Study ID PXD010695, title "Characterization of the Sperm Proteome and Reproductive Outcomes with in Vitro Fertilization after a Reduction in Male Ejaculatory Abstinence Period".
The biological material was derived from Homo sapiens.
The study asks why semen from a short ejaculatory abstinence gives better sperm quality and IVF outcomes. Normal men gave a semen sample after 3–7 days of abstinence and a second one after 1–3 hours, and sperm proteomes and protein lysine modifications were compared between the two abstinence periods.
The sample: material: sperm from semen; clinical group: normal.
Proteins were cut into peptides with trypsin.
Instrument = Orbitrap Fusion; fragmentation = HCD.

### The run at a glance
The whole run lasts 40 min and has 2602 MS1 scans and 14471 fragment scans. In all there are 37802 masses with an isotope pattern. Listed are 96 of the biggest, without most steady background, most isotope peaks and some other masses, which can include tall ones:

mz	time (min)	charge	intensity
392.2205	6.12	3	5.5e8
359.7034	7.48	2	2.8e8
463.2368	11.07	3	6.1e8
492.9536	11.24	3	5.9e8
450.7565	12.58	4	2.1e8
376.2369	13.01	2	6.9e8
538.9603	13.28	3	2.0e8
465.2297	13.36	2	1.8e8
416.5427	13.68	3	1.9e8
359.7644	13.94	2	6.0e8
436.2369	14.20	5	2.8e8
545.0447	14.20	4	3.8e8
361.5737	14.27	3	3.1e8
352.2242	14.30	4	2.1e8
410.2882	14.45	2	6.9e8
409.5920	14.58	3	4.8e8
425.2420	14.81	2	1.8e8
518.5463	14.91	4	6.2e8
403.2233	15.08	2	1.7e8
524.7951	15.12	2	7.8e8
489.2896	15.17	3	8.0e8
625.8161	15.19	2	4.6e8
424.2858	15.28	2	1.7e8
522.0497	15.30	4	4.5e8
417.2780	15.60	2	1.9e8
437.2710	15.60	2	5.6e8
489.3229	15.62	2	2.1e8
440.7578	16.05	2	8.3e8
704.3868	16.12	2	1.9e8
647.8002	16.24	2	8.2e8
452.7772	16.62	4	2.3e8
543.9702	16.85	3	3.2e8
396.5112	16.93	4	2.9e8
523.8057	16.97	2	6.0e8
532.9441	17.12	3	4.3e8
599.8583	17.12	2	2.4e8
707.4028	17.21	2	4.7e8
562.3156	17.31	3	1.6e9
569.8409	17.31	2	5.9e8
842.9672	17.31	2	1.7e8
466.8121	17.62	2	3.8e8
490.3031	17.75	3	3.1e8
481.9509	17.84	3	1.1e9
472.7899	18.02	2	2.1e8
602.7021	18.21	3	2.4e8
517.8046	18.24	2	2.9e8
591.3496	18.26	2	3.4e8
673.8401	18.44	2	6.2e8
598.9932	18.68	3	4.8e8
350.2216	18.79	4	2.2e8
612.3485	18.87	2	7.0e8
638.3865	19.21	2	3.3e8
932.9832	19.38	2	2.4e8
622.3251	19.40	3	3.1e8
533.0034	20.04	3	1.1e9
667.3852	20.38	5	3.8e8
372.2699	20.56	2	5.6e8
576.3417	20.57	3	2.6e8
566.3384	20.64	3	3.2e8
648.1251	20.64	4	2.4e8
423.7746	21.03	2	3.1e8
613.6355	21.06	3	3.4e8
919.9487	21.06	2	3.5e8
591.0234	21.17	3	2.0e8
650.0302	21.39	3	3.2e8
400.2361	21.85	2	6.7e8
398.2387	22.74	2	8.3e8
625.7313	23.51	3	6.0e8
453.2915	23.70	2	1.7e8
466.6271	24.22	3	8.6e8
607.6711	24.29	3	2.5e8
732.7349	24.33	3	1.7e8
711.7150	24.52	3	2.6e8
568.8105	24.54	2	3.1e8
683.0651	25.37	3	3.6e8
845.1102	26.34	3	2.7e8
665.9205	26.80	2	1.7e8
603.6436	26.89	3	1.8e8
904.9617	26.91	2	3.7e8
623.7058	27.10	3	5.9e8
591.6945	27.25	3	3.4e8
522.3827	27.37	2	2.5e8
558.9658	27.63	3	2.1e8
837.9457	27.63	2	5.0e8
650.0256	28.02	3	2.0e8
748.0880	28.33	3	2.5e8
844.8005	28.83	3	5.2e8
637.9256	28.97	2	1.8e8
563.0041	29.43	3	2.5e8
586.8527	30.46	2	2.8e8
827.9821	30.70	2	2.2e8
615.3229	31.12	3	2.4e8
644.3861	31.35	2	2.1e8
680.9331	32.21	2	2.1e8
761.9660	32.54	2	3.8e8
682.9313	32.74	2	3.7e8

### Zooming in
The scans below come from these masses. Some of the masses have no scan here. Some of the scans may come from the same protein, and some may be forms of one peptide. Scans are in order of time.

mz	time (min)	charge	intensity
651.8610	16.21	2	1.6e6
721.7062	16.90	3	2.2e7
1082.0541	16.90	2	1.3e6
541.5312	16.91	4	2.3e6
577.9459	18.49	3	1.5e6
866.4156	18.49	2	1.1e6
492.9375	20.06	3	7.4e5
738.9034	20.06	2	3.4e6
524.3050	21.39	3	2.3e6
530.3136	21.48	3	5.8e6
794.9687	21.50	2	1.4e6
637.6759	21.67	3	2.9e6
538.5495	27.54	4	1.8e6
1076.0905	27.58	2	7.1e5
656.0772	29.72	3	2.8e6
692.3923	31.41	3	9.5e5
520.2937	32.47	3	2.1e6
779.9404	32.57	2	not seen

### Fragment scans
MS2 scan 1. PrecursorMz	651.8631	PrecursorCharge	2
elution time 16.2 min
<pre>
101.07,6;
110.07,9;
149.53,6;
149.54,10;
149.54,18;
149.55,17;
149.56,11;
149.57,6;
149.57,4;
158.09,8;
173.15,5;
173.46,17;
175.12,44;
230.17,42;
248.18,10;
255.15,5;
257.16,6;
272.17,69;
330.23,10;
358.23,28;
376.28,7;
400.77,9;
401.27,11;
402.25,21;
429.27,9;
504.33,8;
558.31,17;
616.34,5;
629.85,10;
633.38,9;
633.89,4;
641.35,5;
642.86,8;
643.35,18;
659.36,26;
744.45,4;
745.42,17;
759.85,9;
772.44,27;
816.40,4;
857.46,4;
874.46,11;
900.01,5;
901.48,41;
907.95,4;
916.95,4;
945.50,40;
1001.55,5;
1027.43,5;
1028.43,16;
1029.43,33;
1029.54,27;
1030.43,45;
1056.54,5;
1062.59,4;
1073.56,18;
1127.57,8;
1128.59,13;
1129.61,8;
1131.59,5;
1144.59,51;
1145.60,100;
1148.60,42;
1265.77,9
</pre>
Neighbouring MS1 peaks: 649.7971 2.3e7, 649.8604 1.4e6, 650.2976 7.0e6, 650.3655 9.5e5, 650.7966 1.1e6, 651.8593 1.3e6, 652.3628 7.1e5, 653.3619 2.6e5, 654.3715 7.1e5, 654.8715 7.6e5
Peptide call: [TMT6plex]-QAETLEQVR
Match probability: 99%
Competing matches: none close
From: Rab GTPase-binding effector protein 2 (RABEP2, Q9H5N1)
Fragment matches:
<pre>
101.07,6 immonium Q;
110.07,9 unknown;
149.53,6 unknown;
149.54,10 unknown;
149.54,18 unknown;
149.55,17 unknown;
149.56,11 unknown;
149.57,6 unknown;
149.57,4 unknown;
158.09,8 y1-NH3;
173.15,5 unknown;
173.46,17 unknown;
175.12,44 y1;
230.17,42 tag ion;
248.18,10 unknown;
255.15,5 unknown;
257.16,6 y2-NH3;
272.17,69 unknown;
330.23,10 a1;
358.23,28 b1;
376.28,7 unknown;
400.77,9 unknown;
401.27,11 a2;
402.25,21 y3;
429.27,9 b2;
504.33,8 unknown;
558.31,17 b3;
616.34,5 unknown;
629.85,10 unknown;
633.38,9 unknown;
633.89,4 unknown;
641.35,5 b4-H2O;
642.86,8 prec-H2O^2+;
643.35,18 prec-NH3^2+;
659.36,26 b4;
744.45,4 a5;
745.42,17 y6;
759.85,9 unknown;
772.44,27 b5;
816.40,4 unknown;
857.46,4 unknown;
874.46,11 y7;
900.01,5 unknown;
901.48,41 b6;
907.95,4 unknown;
916.95,4 unknown;
945.50,40 y8;
1001.55,5 a7;
1027.43,5 unknown;
1028.43,16 unknown;
1029.43,33 unknown;
1029.54,27 b7;
1030.43,45 unknown;
1056.54,5 unknown;
1062.59,4 unknown;
1073.56,18 unknown;
1127.57,8 unknown;
1128.59,13 unknown;
1129.61,8 unknown;
1131.59,5 unknown;
1144.59,51 unknown;
1145.60,100 unknown;
1148.60,42 unknown;
1265.77,9 unknown
</pre>

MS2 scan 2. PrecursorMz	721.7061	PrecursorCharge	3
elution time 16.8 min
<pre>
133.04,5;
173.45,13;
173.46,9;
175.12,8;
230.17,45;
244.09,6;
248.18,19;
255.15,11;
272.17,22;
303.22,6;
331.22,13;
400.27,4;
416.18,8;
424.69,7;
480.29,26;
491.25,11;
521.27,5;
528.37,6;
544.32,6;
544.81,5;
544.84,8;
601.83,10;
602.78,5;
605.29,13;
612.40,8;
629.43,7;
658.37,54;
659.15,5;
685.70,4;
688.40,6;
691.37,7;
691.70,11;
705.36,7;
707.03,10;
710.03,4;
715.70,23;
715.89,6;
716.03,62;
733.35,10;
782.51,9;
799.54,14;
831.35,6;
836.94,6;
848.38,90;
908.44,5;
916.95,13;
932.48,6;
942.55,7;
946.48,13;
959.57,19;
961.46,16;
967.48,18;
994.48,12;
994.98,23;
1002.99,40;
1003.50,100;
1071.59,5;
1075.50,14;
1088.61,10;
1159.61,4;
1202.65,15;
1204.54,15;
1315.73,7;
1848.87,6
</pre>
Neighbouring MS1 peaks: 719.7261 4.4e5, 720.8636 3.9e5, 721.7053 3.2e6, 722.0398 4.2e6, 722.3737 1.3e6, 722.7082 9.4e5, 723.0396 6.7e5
Peptide call: [TMT6plex]-TC[Carbamidomethyl]NQDLNEC[Carbamidomethyl]GLK[TMT6plex]PR
Match probability: 99%
Competing matches: none close
From: Nephronectin (NPNT, Q6UXI9)
Fragment matches:
<pre>
133.04,5 immonium C(cam);
173.45,13 unknown;
173.46,9 unknown;
175.12,8 y1;
230.17,45 tag ion;
244.09,6 int(QD);
248.18,19 unknown;
255.15,11 y2-NH3;
272.17,22 y2;
303.22,6 a1;
331.22,13 b1;
400.27,4 y5^2+;
416.18,8 unknown;
424.69,7 unknown;
480.29,26 y6^2+;
491.25,11 b2;
521.27,5 unknown;
528.37,6 int(GLK[TMT6plex]);
544.32,6 unknown;
544.81,5 y7^2+;
544.84,8 unknown;
601.83,10 y8^2+;
602.78,5 unknown;
605.29,13 b3;
612.40,8 y3-NH3;
629.43,7 y3;
658.37,54 y9^2+;
659.15,5 unknown;
685.70,4 unknown;
688.40,6 int(C[Carbamidomethyl]GLK[TMT6plex]);
691.37,7 unknown;
691.70,11 unknown;
705.36,7 unknown;
707.03,10 unknown;
710.03,4 unknown;
715.70,23 prec-H2O^3+;
715.89,6 y10^2+;
716.03,62 prec-NH3^3+;
733.35,10 b4;
782.51,9 y5-NH3;
799.54,14 y5;
831.35,6 b5-NH3;
836.94,6 y12^2+;
848.38,90 b5;
908.44,5 y13-NH3^2+;
916.95,13 y13^2+;
932.48,6 unknown;
942.55,7 y6-NH3;
946.48,13 b12^2+;
959.57,19 y6;
961.46,16 b6;
967.48,18 unknown;
994.48,12 unknown;
994.98,23 unknown;
1002.99,40 unknown;
1003.50,100 unknown;
1071.59,5 unknown;
1075.50,14 b7;
1088.61,10 y7;
1159.61,4 unknown;
1202.65,15 y8;
1204.54,15 b8;
1315.73,7 y9;
1848.87,6 unknown
</pre>

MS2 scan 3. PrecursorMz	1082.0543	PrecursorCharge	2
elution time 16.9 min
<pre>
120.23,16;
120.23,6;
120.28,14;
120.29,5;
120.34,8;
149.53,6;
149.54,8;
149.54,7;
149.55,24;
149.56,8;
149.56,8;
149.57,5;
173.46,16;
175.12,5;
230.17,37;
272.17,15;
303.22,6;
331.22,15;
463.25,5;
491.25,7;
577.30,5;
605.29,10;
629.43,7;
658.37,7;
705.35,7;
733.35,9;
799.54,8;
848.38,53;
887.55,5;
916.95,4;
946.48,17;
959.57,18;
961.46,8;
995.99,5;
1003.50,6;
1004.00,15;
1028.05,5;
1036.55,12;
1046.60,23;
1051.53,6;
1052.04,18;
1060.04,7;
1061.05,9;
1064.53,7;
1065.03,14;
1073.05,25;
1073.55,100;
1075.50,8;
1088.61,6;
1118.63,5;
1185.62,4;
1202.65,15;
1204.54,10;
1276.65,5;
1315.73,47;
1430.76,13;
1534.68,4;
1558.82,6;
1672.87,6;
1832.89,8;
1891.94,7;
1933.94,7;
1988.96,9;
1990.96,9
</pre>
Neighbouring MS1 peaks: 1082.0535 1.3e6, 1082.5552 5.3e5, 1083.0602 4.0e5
The same neutral mass as scan 2, at another charge and at about the same time. Recurring here: scan 2's y3, y5, y6, y7, y8, y9, y9^2+ and y13^2+.
Peptide call: [TMT6plex]-TC[Carbamidomethyl]NQDLNEC[Carbamidomethyl]GLK[TMT6plex]PR
Match probability: 99%
Competing matches: none close
From: Nephronectin (NPNT, Q6UXI9)
Fragment matches:
<pre>
120.23,16 unknown;
120.23,6 unknown;
120.28,14 unknown;
120.29,5 unknown;
120.34,8 unknown;
149.53,6 unknown;
149.54,8 unknown;
149.54,7 unknown;
149.55,24 unknown;
149.56,8 unknown;
149.56,8 unknown;
149.57,5 unknown;
173.46,16 unknown;
175.12,5 y1;
230.17,37 tag ion;
272.17,15 y2;
303.22,6 a1;
331.22,15 b1;
463.25,5 a2;
491.25,7 b2;
577.30,5 a3;
605.29,10 b3;
629.43,7 y3;
658.37,7 y9^2+;
705.35,7 a4;
733.35,9 b4;
799.54,8 y5;
848.38,53 b5;
887.55,5 unknown;
916.95,4 y13^2+;
946.48,17 b12^2+;
959.57,18 y6;
961.46,8 b6;
995.99,5 unknown;
1003.50,6 unknown;
1004.00,15 unknown;
1028.05,5 unknown;
1036.55,12 unknown;
1046.60,23 unknown;
1051.53,6 unknown;
1052.04,18 unknown;
1060.04,7 unknown;
1061.05,9 unknown;
1064.53,7 unknown;
1065.03,14 unknown;
1073.05,25 prec-H2O^2+;
1073.55,100 prec-NH3^2+;
1075.50,8 b7;
1088.61,6 y7;
1118.63,5 unknown;
1185.62,4 y8-NH3;
1202.65,15 y8;
1204.54,10 b8;
1276.65,5 unknown;
1315.73,47 y9;
1430.76,13 y10;
1534.68,4 b11;
1558.82,6 y11;
1672.87,6 y12;
1832.89,8 y13;
1891.94,7 b12;
1933.94,7 unknown;
1988.96,9 unknown;
1990.96,9 unknown
</pre>

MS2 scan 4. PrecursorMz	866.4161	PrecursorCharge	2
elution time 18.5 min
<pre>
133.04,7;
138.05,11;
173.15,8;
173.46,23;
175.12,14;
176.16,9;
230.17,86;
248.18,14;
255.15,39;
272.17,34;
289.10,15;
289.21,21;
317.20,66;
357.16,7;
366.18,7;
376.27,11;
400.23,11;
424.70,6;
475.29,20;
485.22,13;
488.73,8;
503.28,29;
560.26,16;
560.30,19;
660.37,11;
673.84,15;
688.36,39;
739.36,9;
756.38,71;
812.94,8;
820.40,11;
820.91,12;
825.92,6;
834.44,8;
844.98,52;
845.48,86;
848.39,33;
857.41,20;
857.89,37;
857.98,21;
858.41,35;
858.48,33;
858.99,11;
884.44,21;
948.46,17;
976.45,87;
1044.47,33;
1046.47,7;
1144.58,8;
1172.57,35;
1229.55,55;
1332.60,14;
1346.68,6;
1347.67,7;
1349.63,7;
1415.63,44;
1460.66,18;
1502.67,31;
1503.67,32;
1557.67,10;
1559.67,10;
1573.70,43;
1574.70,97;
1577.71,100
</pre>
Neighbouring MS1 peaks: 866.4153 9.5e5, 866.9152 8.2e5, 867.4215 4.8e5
Peptide call: [TMT6plex]-SWGQC[Carbamidomethyl]QPVC[Carbamidomethyl]QPR
Match probability: 99%
Competing matches: none close
From: Nephronectin (NPNT, Q6UXI9)
Fragment matches:
<pre>
133.04,7 immonium C(cam);
138.05,11 unknown;
173.15,8 unknown;
173.46,23 unknown;
175.12,14 y1;
176.16,9 unknown;
230.17,86 tag ion;
248.18,14 unknown;
255.15,39 y2-NH3;
272.17,34 y2;
289.10,15 int(QC[Carbamidomethyl]);
289.21,21 a1;
317.20,66 b1;
357.16,7 int(PVC[Carbamidomethyl]);
366.18,7 unknown;
376.27,11 unknown;
400.23,11 y3;
424.70,6 unknown;
475.29,20 a2;
485.22,13 int(C[Carbamidomethyl]QPV);
488.73,8 unknown;
503.28,29 b2;
560.26,16 y4;
560.30,19 b3;
660.37,11 a4;
673.84,15 unknown;
688.36,39 b4;
739.36,9 y6-NH3;
756.38,71 y6;
812.94,8 unknown;
820.40,11 a5;
820.91,12 unknown;
825.92,6 unknown;
834.44,8 unknown;
844.98,52 unknown;
845.48,86 unknown;
848.39,33 b5;
857.41,20 prec-H2O^2+;
857.89,37 unknown;
857.98,21 unknown;
858.41,35 unknown;
858.48,33 unknown;
858.99,11 unknown;
884.44,21 y7;
948.46,17 a6;
976.45,87 b6;
1044.47,33 y8;
1046.47,7 unknown;
1144.58,8 a8;
1172.57,35 b8;
1229.55,55 y10;
1332.60,14 b9;
1346.68,6 unknown;
1347.67,7 unknown;
1349.63,7 unknown;
1415.63,44 y11;
1460.66,18 b10;
1502.67,31 unknown;
1503.67,32 unknown;
1557.67,10 unknown;
1559.67,10 unknown;
1573.70,43 unknown;
1574.70,97 unknown;
1577.71,100 unknown
</pre>

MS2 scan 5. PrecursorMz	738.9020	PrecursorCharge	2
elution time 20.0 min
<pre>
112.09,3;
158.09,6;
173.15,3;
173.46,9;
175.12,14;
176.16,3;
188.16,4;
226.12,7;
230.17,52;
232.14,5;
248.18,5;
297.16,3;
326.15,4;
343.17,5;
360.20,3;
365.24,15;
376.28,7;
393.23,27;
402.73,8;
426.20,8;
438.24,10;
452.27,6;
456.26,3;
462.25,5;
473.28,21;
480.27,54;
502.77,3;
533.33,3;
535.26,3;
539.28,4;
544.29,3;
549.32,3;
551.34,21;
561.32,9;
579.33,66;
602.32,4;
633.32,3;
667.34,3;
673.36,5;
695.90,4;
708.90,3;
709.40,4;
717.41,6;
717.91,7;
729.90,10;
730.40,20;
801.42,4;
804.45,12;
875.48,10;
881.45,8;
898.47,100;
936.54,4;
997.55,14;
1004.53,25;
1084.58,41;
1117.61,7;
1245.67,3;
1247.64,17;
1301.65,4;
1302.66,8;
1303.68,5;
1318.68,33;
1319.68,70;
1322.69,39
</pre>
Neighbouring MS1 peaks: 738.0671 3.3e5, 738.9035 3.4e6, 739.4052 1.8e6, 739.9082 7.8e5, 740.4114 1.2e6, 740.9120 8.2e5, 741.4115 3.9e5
Peptide call: [TMT6plex]-YSVPQAELQGR
Match probability: 99%
Competing matches: none close
From: Synaptotagmin-like protein 1 (SYTL1, Q8IYJ3)
Fragment matches:
<pre>
112.09,3 immonium R-NH3;
158.09,6 y1-NH3;
173.15,3 unknown;
173.46,9 unknown;
175.12,14 y1;
176.16,3 unknown;
188.16,4 unknown;
226.12,7 int(PQ);
230.17,52 tag ion;
232.14,5 y2;
248.18,5 unknown;
297.16,3 int(PQA);
326.15,4 unknown;
343.17,5 y3-NH3;
360.20,3 y3;
365.24,15 a1;
376.28,7 unknown;
393.23,27 b1;
402.73,8 unknown;
426.20,8 int(PQAE);
438.24,10 unknown;
452.27,6 a2;
456.26,3 y4-NH3;
462.25,5 b2-H2O;
473.28,21 y4;
480.27,54 b2;
502.77,3 unknown;
533.33,3 unknown;
535.26,3 unknown;
539.28,4 int(PQAEL);
544.29,3 unknown;
549.32,3 unknown;
551.34,21 a3;
561.32,9 b3-H2O;
579.33,66 b3;
602.32,4 y5;
633.32,3 unknown;
667.34,3 int(PQAELQ);
673.36,5 y6;
695.90,4 unknown;
708.90,3 unknown;
709.40,4 unknown;
717.41,6 unknown;
717.91,7 unknown;
729.90,10 prec-H2O^2+;
730.40,20 prec-NH3^2+;
801.42,4 y7;
804.45,12 b5;
875.48,10 b6;
881.45,8 y8-NH3;
898.47,100 y8;
936.54,4 unknown;
997.55,14 y9;
1004.53,25 b7;
1084.58,41 y10;
1117.61,7 b8;
1245.67,3 b9;
1247.64,17 unknown;
1301.65,4 unknown;
1302.66,8 unknown;
1303.68,5 unknown;
1318.68,33 unknown;
1319.68,70 unknown;
1322.69,39 unknown
</pre>

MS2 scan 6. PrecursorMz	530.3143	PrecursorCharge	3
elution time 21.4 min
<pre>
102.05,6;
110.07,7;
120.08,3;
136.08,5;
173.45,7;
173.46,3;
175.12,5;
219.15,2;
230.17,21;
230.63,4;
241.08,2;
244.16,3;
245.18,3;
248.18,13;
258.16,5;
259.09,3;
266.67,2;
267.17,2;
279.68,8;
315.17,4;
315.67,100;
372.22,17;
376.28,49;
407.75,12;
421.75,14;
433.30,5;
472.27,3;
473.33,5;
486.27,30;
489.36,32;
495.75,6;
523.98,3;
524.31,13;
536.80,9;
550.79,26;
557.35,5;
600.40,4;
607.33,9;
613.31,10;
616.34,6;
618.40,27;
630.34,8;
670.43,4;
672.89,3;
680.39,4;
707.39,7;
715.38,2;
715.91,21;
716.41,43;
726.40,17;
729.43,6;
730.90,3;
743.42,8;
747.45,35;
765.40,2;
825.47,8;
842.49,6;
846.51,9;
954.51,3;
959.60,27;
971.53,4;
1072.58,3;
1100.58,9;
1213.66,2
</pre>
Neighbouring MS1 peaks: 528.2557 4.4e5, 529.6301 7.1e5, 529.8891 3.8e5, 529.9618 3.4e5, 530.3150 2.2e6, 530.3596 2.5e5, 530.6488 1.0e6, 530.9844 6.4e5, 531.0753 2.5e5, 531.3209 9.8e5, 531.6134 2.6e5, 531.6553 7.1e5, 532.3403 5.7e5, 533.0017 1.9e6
Peptide call: [TMT6plex]-REDLVEEIK[TMT6plex]
Match probability: 99%
Competing matches: none close
From: Histidine--tRNA ligase, cytoplasmic (HARS1, P12081)
Fragment matches:
<pre>
102.05,6 immonium E;
110.07,7 unknown;
120.08,3 unknown;
136.08,5 unknown;
173.45,7 unknown;
173.46,3 unknown;
175.12,5 unknown;
219.15,2 unknown;
230.17,21 tag ion;
230.63,4 unknown;
241.08,2 int(EE-H2O);
244.16,3 unknown;
245.18,3 y2^2+;
248.18,13 unknown;
258.16,5 b2^2+;
259.09,3 int(EE);
266.67,2 unknown;
267.17,2 unknown;
279.68,8 unknown;
315.17,4 unknown;
315.67,100 b3^2+;
372.22,17 b4^2+;
376.28,49 y1;
407.75,12 unknown;
421.75,14 b5^2+;
433.30,5 unknown;
472.27,3 unknown;
473.33,5 unknown;
486.27,30 b6^2+;
489.36,32 y2;
495.75,6 unknown;
523.98,3 unknown;
524.31,13 prec-H2O^3+;
536.80,9 unknown;
550.79,26 b7^2+;
557.35,5 unknown;
600.40,4 y3-H2O;
607.33,9 b8^2+;
613.31,10 b3-NH3;
616.34,6 unknown;
618.40,27 y3;
630.34,8 b3;
670.43,4 unknown;
672.89,3 unknown;
680.39,4 unknown;
707.39,7 unknown;
715.38,2 unknown;
715.91,21 unknown;
716.41,43 unknown;
726.40,17 b4-NH3;
729.43,6 y4-H2O;
730.90,3 unknown;
743.42,8 b4;
747.45,35 y4;
765.40,2 unknown;
825.47,8 b5-NH3;
842.49,6 b5;
846.51,9 y5;
954.51,3 b6-NH3;
959.60,27 y6;
971.53,4 b6;
1072.58,3 a7;
1100.58,9 b7;
1213.66,2 b8
</pre>

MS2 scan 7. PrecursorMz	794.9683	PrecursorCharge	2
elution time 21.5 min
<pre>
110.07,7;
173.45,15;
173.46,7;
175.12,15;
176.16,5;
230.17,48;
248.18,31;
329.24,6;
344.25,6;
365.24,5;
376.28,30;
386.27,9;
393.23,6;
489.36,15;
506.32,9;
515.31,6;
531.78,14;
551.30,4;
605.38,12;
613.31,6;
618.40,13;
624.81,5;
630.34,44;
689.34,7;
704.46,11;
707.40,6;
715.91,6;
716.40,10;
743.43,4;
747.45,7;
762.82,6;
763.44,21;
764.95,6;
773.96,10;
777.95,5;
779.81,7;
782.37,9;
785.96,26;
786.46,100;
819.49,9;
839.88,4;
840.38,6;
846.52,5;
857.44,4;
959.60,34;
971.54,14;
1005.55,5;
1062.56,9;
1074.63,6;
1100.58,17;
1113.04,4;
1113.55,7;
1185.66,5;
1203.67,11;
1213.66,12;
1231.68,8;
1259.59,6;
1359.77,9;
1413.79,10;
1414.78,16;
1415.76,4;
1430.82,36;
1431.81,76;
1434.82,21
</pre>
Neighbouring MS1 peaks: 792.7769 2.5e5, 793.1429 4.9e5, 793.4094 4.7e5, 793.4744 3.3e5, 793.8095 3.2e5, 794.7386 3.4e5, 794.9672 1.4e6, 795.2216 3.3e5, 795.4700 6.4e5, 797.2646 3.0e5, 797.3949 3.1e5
Same neutral mass as scan 6, in a different charge state and at about the same time. Recurring here: scan 6's b7, b8, y1, y2, y3, y4, y5 and y6.
Peptide call: [TMT6plex]-REDLVEEIK[TMT6plex]
Match probability: 99%
Competing matches: none close
From: Histidine--tRNA ligase, cytoplasmic (HARS1, P12081)
Fragment matches:
<pre>
110.07,7 unknown;
173.45,15 unknown;
173.46,7 unknown;
175.12,15 unknown;
176.16,5 unknown;
230.17,48 tag ion;
248.18,31 unknown;
329.24,6 unknown;
344.25,6 unknown;
365.24,5 unknown;
376.28,30 y1;
386.27,9 b1;
393.23,6 unknown;
489.36,15 y2;
506.32,9 unknown;
515.31,6 b2;
531.78,14 unknown;
551.30,4 unknown;
605.38,12 unknown;
613.31,6 b3-NH3;
618.40,13 y3;
624.81,5 unknown;
630.34,44 b3;
689.34,7 unknown;
704.46,11 unknown;
707.40,6 unknown;
715.91,6 unknown;
716.40,10 unknown;
743.43,4 b4;
747.45,7 y4;
762.82,6 unknown;
763.44,21 unknown;
764.95,6 unknown;
773.96,10 unknown;
777.95,5 unknown;
779.81,7 unknown;
782.37,9 unknown;
785.96,26 prec-H2O^2+;
786.46,100 prec-NH3^2+;
819.49,9 unknown;
839.88,4 unknown;
840.38,6 unknown;
846.52,5 y5;
857.44,4 unknown;
959.60,34 y6;
971.54,14 b6;
1005.55,5 unknown;
1062.56,9 unknown;
1074.63,6 y7;
1100.58,17 b7;
1113.04,4 unknown;
1113.55,7 unknown;
1185.66,5 y8-H2O;
1203.67,11 y8;
1213.66,12 b8;
1231.68,8 unknown;
1259.59,6 unknown;
1359.77,9 unknown;
1413.79,10 unknown;
1414.78,16 unknown;
1415.76,4 unknown;
1430.82,36 unknown;
1431.81,76 unknown;
1434.82,21 unknown
</pre>

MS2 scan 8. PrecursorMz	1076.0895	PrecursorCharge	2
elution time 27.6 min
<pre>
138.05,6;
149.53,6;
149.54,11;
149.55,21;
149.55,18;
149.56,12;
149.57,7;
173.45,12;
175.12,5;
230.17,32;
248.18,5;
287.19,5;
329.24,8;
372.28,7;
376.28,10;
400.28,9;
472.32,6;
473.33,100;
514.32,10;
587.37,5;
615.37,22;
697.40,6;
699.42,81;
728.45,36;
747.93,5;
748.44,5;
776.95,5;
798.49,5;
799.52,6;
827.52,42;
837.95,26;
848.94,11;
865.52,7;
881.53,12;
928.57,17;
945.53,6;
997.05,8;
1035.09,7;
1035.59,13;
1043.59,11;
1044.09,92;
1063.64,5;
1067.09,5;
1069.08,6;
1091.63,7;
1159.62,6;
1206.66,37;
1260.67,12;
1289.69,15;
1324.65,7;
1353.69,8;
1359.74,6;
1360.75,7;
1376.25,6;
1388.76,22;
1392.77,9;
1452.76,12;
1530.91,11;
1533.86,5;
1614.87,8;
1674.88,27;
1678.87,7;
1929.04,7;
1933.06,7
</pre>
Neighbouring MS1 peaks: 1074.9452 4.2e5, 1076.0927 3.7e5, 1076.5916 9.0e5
Peptide call: [TMT6plex]-GINTLVTYDM[Oxidation]VPEPK[TMT6plex]
Match probability: 99%
Competing matches: none close
From: Cytochrome c oxidase subunit 5A, mitochondrial (COX5A, P20674)
Fragment matches:
<pre>
138.05,6 unknown;
149.53,6 unknown;
149.54,11 unknown;
149.55,21 unknown;
149.55,18 unknown;
149.56,12 unknown;
149.57,7 unknown;
173.45,12 unknown;
175.12,5 unknown;
230.17,32 tag ion;
248.18,5 unknown;
287.19,5 b1;
329.24,8 unknown;
372.28,7 a2;
376.28,10 y1;
400.28,9 b2;
472.32,6 unknown;
473.33,100 y2;
514.32,10 b3;
587.37,5 a4;
615.37,22 b4;
697.40,6 unknown;
699.42,81 y4;
728.45,36 b5;
747.93,5 unknown;
748.44,5 unknown;
776.95,5 unknown;
798.49,5 y5;
799.52,6 a6;
827.52,42 b6;
837.95,26 unknown;
848.94,11 unknown;
865.52,7 unknown;
881.53,12 y6-CH4SO;
928.57,17 b7;
945.53,6 y6;
997.05,8 unknown;
1035.09,7 unknown;
1035.59,13 unknown;
1043.59,11 unknown;
1044.09,92 prec-CH4SO^2+;
1063.64,5 a8;
1067.09,5 prec-H2O^2+;
1069.08,6 unknown;
1091.63,7 b8;
1159.62,6 y8-CH4SO;
1206.66,37 b9;
1260.67,12 y9-CH4SO;
1289.69,15 b10-CH4SO;
1324.65,7 unknown;
1353.69,8 b10;
1359.74,6 y10-CH4SO;
1360.75,7 y10-CH4SO isotope;
1376.25,6 unknown;
1388.76,22 b11-CH4SO;
1392.77,9 unknown;
1452.76,12 b11;
1530.91,11 unknown;
1533.86,5 unknown;
1614.87,8 b13-CH4SO;
1674.88,27 unknown;
1678.87,7 b13;
1929.04,7 unknown;
1933.06,7 unknown
</pre>

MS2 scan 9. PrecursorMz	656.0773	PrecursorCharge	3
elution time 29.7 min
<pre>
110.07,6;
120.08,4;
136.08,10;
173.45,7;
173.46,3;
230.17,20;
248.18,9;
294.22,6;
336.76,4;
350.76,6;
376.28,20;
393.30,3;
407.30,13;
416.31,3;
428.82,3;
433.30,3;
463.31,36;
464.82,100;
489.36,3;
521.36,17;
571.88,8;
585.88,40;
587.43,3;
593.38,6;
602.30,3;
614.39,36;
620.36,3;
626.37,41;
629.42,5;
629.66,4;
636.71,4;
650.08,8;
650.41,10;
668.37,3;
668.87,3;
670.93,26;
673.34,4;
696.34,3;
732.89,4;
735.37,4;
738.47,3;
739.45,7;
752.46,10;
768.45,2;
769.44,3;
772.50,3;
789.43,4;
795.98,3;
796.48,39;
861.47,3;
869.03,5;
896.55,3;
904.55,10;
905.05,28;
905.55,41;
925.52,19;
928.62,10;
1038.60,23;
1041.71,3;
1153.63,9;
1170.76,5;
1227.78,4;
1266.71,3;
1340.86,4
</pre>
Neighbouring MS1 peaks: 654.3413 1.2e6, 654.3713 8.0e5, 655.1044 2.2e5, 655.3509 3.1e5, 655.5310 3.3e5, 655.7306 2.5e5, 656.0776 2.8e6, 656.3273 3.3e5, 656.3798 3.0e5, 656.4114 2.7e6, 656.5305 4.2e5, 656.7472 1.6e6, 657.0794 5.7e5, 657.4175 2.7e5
Peptide call: [TMT6plex]-K[TMT6plex]LLDIEGLYSK[TMT6plex]
Match probability: 99%
Competing matches: none close
From: Nuclear pore complex protein Nup205 (NUP205, Q92621)
Fragment matches:
<pre>
110.07,6 unknown;
120.08,4 unknown;
136.08,10 immonium Y;
173.45,7 unknown;
173.46,3 unknown;
230.17,20 tag ion;
248.18,9 unknown;
294.22,6 b1^2+;
336.76,4 unknown;
350.76,6 b2^2+;
376.28,20 y1;
393.30,3 unknown;
407.30,13 b3^2+;
416.31,3 unknown;
428.82,3 unknown;
433.30,3 unknown;
463.31,36 y2;
464.82,100 b4^2+;
489.36,3 unknown;
521.36,17 b5^2+;
571.88,8 unknown;
585.88,40 b6^2+;
587.43,3 b1;
593.38,6 unknown;
602.30,3 unknown;
614.39,36 b7^2+;
620.36,3 unknown;
626.37,41 y3;
629.42,5 unknown;
629.66,4 unknown;
636.71,4 unknown;
650.08,8 prec-H2O^3+;
650.41,10 prec-H2O^3+ isotope;
668.37,3 unknown;
668.87,3 unknown;
670.93,26 b8^2+;
673.34,4 unknown;
696.34,3 unknown;
732.89,4 unknown;
735.37,4 unknown;
738.47,3 unknown;
739.45,7 y4;
752.46,10 b9^2+;
768.45,2 unknown;
769.44,3 unknown;
772.50,3 unknown;
789.43,4 unknown;
795.98,3 b10^2+;
796.48,39 y5;
861.47,3 unknown;
869.03,5 unknown;
896.55,3 unknown;
904.55,10 unknown;
905.05,28 unknown;
905.55,41 unknown;
925.52,19 y6;
928.62,10 b4;
1038.60,23 y7;
1041.71,3 b5;
1153.63,9 y8;
1170.76,5 b6;
1227.78,4 b7;
1266.71,3 y9;
1340.86,4 b8
</pre>

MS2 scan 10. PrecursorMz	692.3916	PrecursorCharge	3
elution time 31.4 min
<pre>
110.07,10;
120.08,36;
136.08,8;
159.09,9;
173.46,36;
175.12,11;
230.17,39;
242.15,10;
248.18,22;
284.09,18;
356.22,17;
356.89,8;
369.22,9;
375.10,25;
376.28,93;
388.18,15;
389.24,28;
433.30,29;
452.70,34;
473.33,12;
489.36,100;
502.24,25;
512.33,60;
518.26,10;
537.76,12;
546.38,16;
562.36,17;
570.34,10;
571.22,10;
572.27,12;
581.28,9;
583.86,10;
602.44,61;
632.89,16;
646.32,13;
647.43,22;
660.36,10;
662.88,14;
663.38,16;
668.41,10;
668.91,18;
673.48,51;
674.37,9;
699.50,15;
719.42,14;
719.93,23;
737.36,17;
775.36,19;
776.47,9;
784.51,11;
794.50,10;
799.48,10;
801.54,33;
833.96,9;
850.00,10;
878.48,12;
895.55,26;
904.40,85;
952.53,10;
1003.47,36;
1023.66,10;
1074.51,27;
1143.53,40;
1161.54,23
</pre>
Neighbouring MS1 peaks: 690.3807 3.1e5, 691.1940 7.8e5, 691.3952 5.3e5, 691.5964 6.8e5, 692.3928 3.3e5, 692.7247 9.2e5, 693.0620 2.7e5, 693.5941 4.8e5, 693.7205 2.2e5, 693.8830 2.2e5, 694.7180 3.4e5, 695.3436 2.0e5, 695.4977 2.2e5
Peptide call: [TMT6plex]-QC[Carbamidomethyl]QEEVASLQAILK[TMT6plex]
Match probability: 99%
Competing matches: none close
From: Rab GTPase-binding effector protein 2 (RABEP2, Q9H5N1)
Fragment matches:
<pre>
110.07,10 unknown;
120.08,36 unknown;
136.08,8 unknown;
159.09,9 unknown;
173.46,36 unknown;
175.12,11 unknown;
230.17,39 tag ion;
242.15,10 int(LQ);
248.18,22 unknown;
284.09,18 unknown;
356.22,17 unknown;
356.89,8 unknown;
369.22,9 unknown;
375.10,25 unknown;
376.28,93 y1;
388.18,15 unknown;
389.24,28 unknown;
433.30,29 unknown;
452.70,34 unknown;
473.33,12 unknown;
489.36,100 y2;
502.24,25 unknown;
512.33,60 unknown;
518.26,10 b2;
537.76,12 unknown;
546.38,16 unknown;
562.36,17 unknown;
570.34,10 unknown;
571.22,10 unknown;
572.27,12 unknown;
581.28,9 unknown;
583.86,10 unknown;
602.44,61 y3;
632.89,16 unknown;
646.32,13 b3;
647.43,22 unknown;
660.36,10 unknown;
662.88,14 unknown;
663.38,16 unknown;
668.41,10 unknown;
668.91,18 unknown;
673.48,51 y4;
674.37,9 unknown;
699.50,15 unknown;
719.42,14 unknown;
719.93,23 unknown;
737.36,17 unknown;
775.36,19 b4;
776.47,9 unknown;
784.51,11 y5-NH3;
794.50,10 unknown;
799.48,10 unknown;
801.54,33 y5;
833.96,9 unknown;
850.00,10 unknown;
878.48,12 unknown;
895.55,26 unknown;
904.40,85 b5;
952.53,10 unknown;
1003.47,36 b6;
1023.66,10 unknown;
1074.51,27 b7;
1143.53,40 b8-H2O;
1161.54,23 b8
</pre>

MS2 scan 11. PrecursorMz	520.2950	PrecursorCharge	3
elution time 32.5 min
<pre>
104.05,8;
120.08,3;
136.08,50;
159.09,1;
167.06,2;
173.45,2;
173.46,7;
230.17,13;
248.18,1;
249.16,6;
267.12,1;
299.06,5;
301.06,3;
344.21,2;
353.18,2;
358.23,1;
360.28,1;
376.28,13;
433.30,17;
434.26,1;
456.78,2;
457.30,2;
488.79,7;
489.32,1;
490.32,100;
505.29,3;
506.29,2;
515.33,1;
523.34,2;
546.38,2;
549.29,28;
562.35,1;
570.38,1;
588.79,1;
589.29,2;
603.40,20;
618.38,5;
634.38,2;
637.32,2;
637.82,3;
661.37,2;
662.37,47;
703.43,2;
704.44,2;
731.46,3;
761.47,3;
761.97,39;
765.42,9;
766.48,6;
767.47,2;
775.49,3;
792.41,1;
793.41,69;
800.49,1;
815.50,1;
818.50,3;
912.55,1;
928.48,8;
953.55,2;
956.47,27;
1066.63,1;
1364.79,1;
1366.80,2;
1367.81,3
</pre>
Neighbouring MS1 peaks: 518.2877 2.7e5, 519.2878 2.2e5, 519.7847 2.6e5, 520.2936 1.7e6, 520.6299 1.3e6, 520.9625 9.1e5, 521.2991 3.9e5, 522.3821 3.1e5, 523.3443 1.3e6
Peptide call: [TMT6plex]-GFDLMYIGGK[TMT6plex]
Match probability: 99%
Competing matches: none close
From: Nephronectin (NPNT, Q6UXI9)
Fragment matches:
<pre>
104.05,8 immonium M;
120.08,3 immonium F;
136.08,50 immonium Y;
159.09,1 unknown;
167.06,2 unknown;
173.45,2 unknown;
173.46,7 unknown;
230.17,13 tag ion;
248.18,1 unknown;
249.16,6 unknown;
267.12,1 unknown;
299.06,5 unknown;
301.06,3 unknown;
344.21,2 unknown;
353.18,2 unknown;
358.23,1 unknown;
360.28,1 unknown;
376.28,13 y1;
433.30,17 y2;
434.26,1 b2;
456.78,2 unknown;
457.30,2 unknown;
488.79,7 unknown;
489.32,1 unknown;
490.32,100 y3;
505.29,3 unknown;
506.29,2 unknown;
515.33,1 unknown;
523.34,2 unknown;
546.38,2 unknown;
549.29,28 b3;
562.35,1 unknown;
570.38,1 unknown;
588.79,1 unknown;
589.29,2 unknown;
603.40,20 y4;
618.38,5 unknown;
634.38,2 a4;
637.32,2 unknown;
637.82,3 unknown;
661.37,2 unknown;
662.37,47 b4;
703.43,2 unknown;
704.44,2 unknown;
731.46,3 unknown;
761.47,3 unknown;
761.97,39 unknown;
765.42,9 a5;
766.48,6 unknown;
767.47,2 unknown;
775.49,3 unknown;
792.41,1 unknown;
793.41,69 b5;
800.49,1 unknown;
815.50,1 unknown;
818.50,3 unknown;
912.55,1 unknown;
928.48,8 a6;
953.55,2 unknown;
956.47,27 b6;
1066.63,1 unknown;
1364.79,1 unknown;
1366.80,2 unknown;
1367.81,3 unknown
</pre>

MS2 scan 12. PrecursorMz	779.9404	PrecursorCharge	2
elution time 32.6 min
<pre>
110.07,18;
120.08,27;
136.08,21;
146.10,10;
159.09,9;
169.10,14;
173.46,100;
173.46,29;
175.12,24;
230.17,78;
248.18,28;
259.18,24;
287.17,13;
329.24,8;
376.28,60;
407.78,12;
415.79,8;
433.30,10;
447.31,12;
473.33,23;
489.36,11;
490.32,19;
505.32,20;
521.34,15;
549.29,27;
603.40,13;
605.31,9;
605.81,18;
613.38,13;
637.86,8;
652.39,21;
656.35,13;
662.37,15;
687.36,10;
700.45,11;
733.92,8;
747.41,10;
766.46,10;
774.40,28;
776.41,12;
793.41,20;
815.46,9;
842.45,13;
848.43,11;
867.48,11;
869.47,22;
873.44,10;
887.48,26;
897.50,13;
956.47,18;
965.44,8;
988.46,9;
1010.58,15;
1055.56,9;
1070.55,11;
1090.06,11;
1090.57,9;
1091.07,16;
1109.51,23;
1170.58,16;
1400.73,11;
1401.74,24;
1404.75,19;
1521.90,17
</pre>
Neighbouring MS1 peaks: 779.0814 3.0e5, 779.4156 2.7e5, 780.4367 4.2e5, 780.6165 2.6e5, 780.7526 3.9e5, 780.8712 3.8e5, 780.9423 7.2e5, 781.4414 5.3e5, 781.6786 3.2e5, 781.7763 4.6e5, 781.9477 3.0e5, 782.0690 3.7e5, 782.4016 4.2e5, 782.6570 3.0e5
Same neutral mass as scan 11, at another charge and at about the same time. The peaks in common include scan 11's b3, b4, b5, b6, y1, y2, y3 and y4.
Peptide call: [TMT6plex]-GFDLMYIGGK[TMT6plex]
Match probability: 99%
Competing matches: none close
From: Nephronectin (NPNT, Q6UXI9)
Fragment matches:
<pre>
110.07,18 unknown;
120.08,27 immonium F;
136.08,21 immonium Y;
146.10,10 unknown;
159.09,9 unknown;
169.10,14 unknown;
173.46,100 unknown;
173.46,29 unknown;
175.12,24 unknown;
230.17,78 tag ion;
248.18,28 unknown;
259.18,24 unknown;
287.17,13 unknown;
329.24,8 unknown;
376.28,60 y1;
407.78,12 unknown;
415.79,8 unknown;
433.30,10 y2;
447.31,12 unknown;
473.33,23 unknown;
489.36,11 unknown;
490.32,19 y3;
505.32,20 unknown;
521.34,15 unknown;
549.29,27 b3;
603.40,13 y4;
605.31,9 unknown;
605.81,18 unknown;
613.38,13 unknown;
637.86,8 unknown;
652.39,21 unknown;
656.35,13 unknown;
662.37,15 b4;
687.36,10 unknown;
700.45,11 unknown;
733.92,8 unknown;
747.41,10 unknown;
766.46,10 y5;
774.40,28 unknown;
776.41,12 unknown;
793.41,20 b5;
815.46,9 unknown;
842.45,13 unknown;
848.43,11 unknown;
867.48,11 unknown;
869.47,22 unknown;
873.44,10 unknown;
887.48,26 unknown;
897.50,13 y6;
956.47,18 b6;
965.44,8 unknown;
988.46,9 unknown;
1010.58,15 y7;
1055.56,9 unknown;
1070.55,11 unknown;
1090.06,11 unknown;
1090.57,9 unknown;
1091.07,16 unknown;
1109.51,23 unknown;
1170.58,16 unknown;
1400.73,11 unknown;
1401.74,24 unknown;
1404.75,19 unknown;
1521.90,17 unknown
</pre>
Likely also present: [TMT6plex]-AWEASLPALSDTSQFEK[TMT6plex] (3+, m/z 780.08): y2 505.32, y3 652.39, b4 687.36, b5 774.40, y5 867.48, b6 887.48, y8 1170.58

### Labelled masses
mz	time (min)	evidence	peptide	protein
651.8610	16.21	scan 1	[TMT6plex]-QAETLEQVR	RABEP2
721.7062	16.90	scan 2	[TMT6plex]-TC[Carbamidomethyl]NQDLNEC[Carbamidomethyl]GLK[TMT6plex]PR	NPNT
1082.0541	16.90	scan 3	[TMT6plex]-TC[Carbamidomethyl]NQDLNEC[Carbamidomethyl]GLK[TMT6plex]PR	NPNT
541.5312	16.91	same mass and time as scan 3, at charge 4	[TMT6plex]-TC[Carbamidomethyl]NQDLNEC[Carbamidomethyl]GLK[TMT6plex]PR	NPNT
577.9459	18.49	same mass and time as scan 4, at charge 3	[TMT6plex]-SWGQC[Carbamidomethyl]QPVC[Carbamidomethyl]QPR	NPNT
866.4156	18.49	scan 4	[TMT6plex]-SWGQC[Carbamidomethyl]QPVC[Carbamidomethyl]QPR	NPNT
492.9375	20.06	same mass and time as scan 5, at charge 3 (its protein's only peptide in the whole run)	[TMT6plex]-YSVPQAELQGR	SYTL1 (rests on one peptide)
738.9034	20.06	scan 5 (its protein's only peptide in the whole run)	[TMT6plex]-YSVPQAELQGR	SYTL1 (rests on one peptide)
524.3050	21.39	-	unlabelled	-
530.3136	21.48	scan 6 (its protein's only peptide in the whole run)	[TMT6plex]-REDLVEEIK[TMT6plex]	HARS1 (rests on one peptide)
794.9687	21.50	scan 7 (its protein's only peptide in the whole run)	[TMT6plex]-REDLVEEIK[TMT6plex]	HARS1 (rests on one peptide)
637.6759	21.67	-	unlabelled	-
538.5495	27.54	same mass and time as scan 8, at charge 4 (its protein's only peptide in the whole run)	[TMT6plex]-GINTLVTYDM[Oxidation]VPEPK[TMT6plex]	COX5A (rests on one peptide)
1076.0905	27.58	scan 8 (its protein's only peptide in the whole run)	[TMT6plex]-GINTLVTYDM[Oxidation]VPEPK[TMT6plex]	COX5A (rests on one peptide)
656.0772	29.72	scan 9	[TMT6plex]-K[TMT6plex]LLDIEGLYSK[TMT6plex]	NUP205
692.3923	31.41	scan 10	[TMT6plex]-QC[Carbamidomethyl]QEEVASLQAILK[TMT6plex]	RABEP2
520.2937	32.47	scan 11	[TMT6plex]-GFDLMYIGGK[TMT6plex]	NPNT
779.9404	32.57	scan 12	[TMT6plex]-GFDLMYIGGK[TMT6plex]	NPNT

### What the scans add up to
- Scans 1 and 10: 2 peptides of Rab GTPase-binding effector protein 2 (RABEP2, Q9H5N1). These scans cover residues 78-91 and 544-552 of its 569 residues.
- Scans 2, 3, 4, 11 and 12: 3 peptides of Nephronectin (NPNT, Q6UXI9). These scans cover residues 52-63, 85-98 and 200-209 of its 565 residues.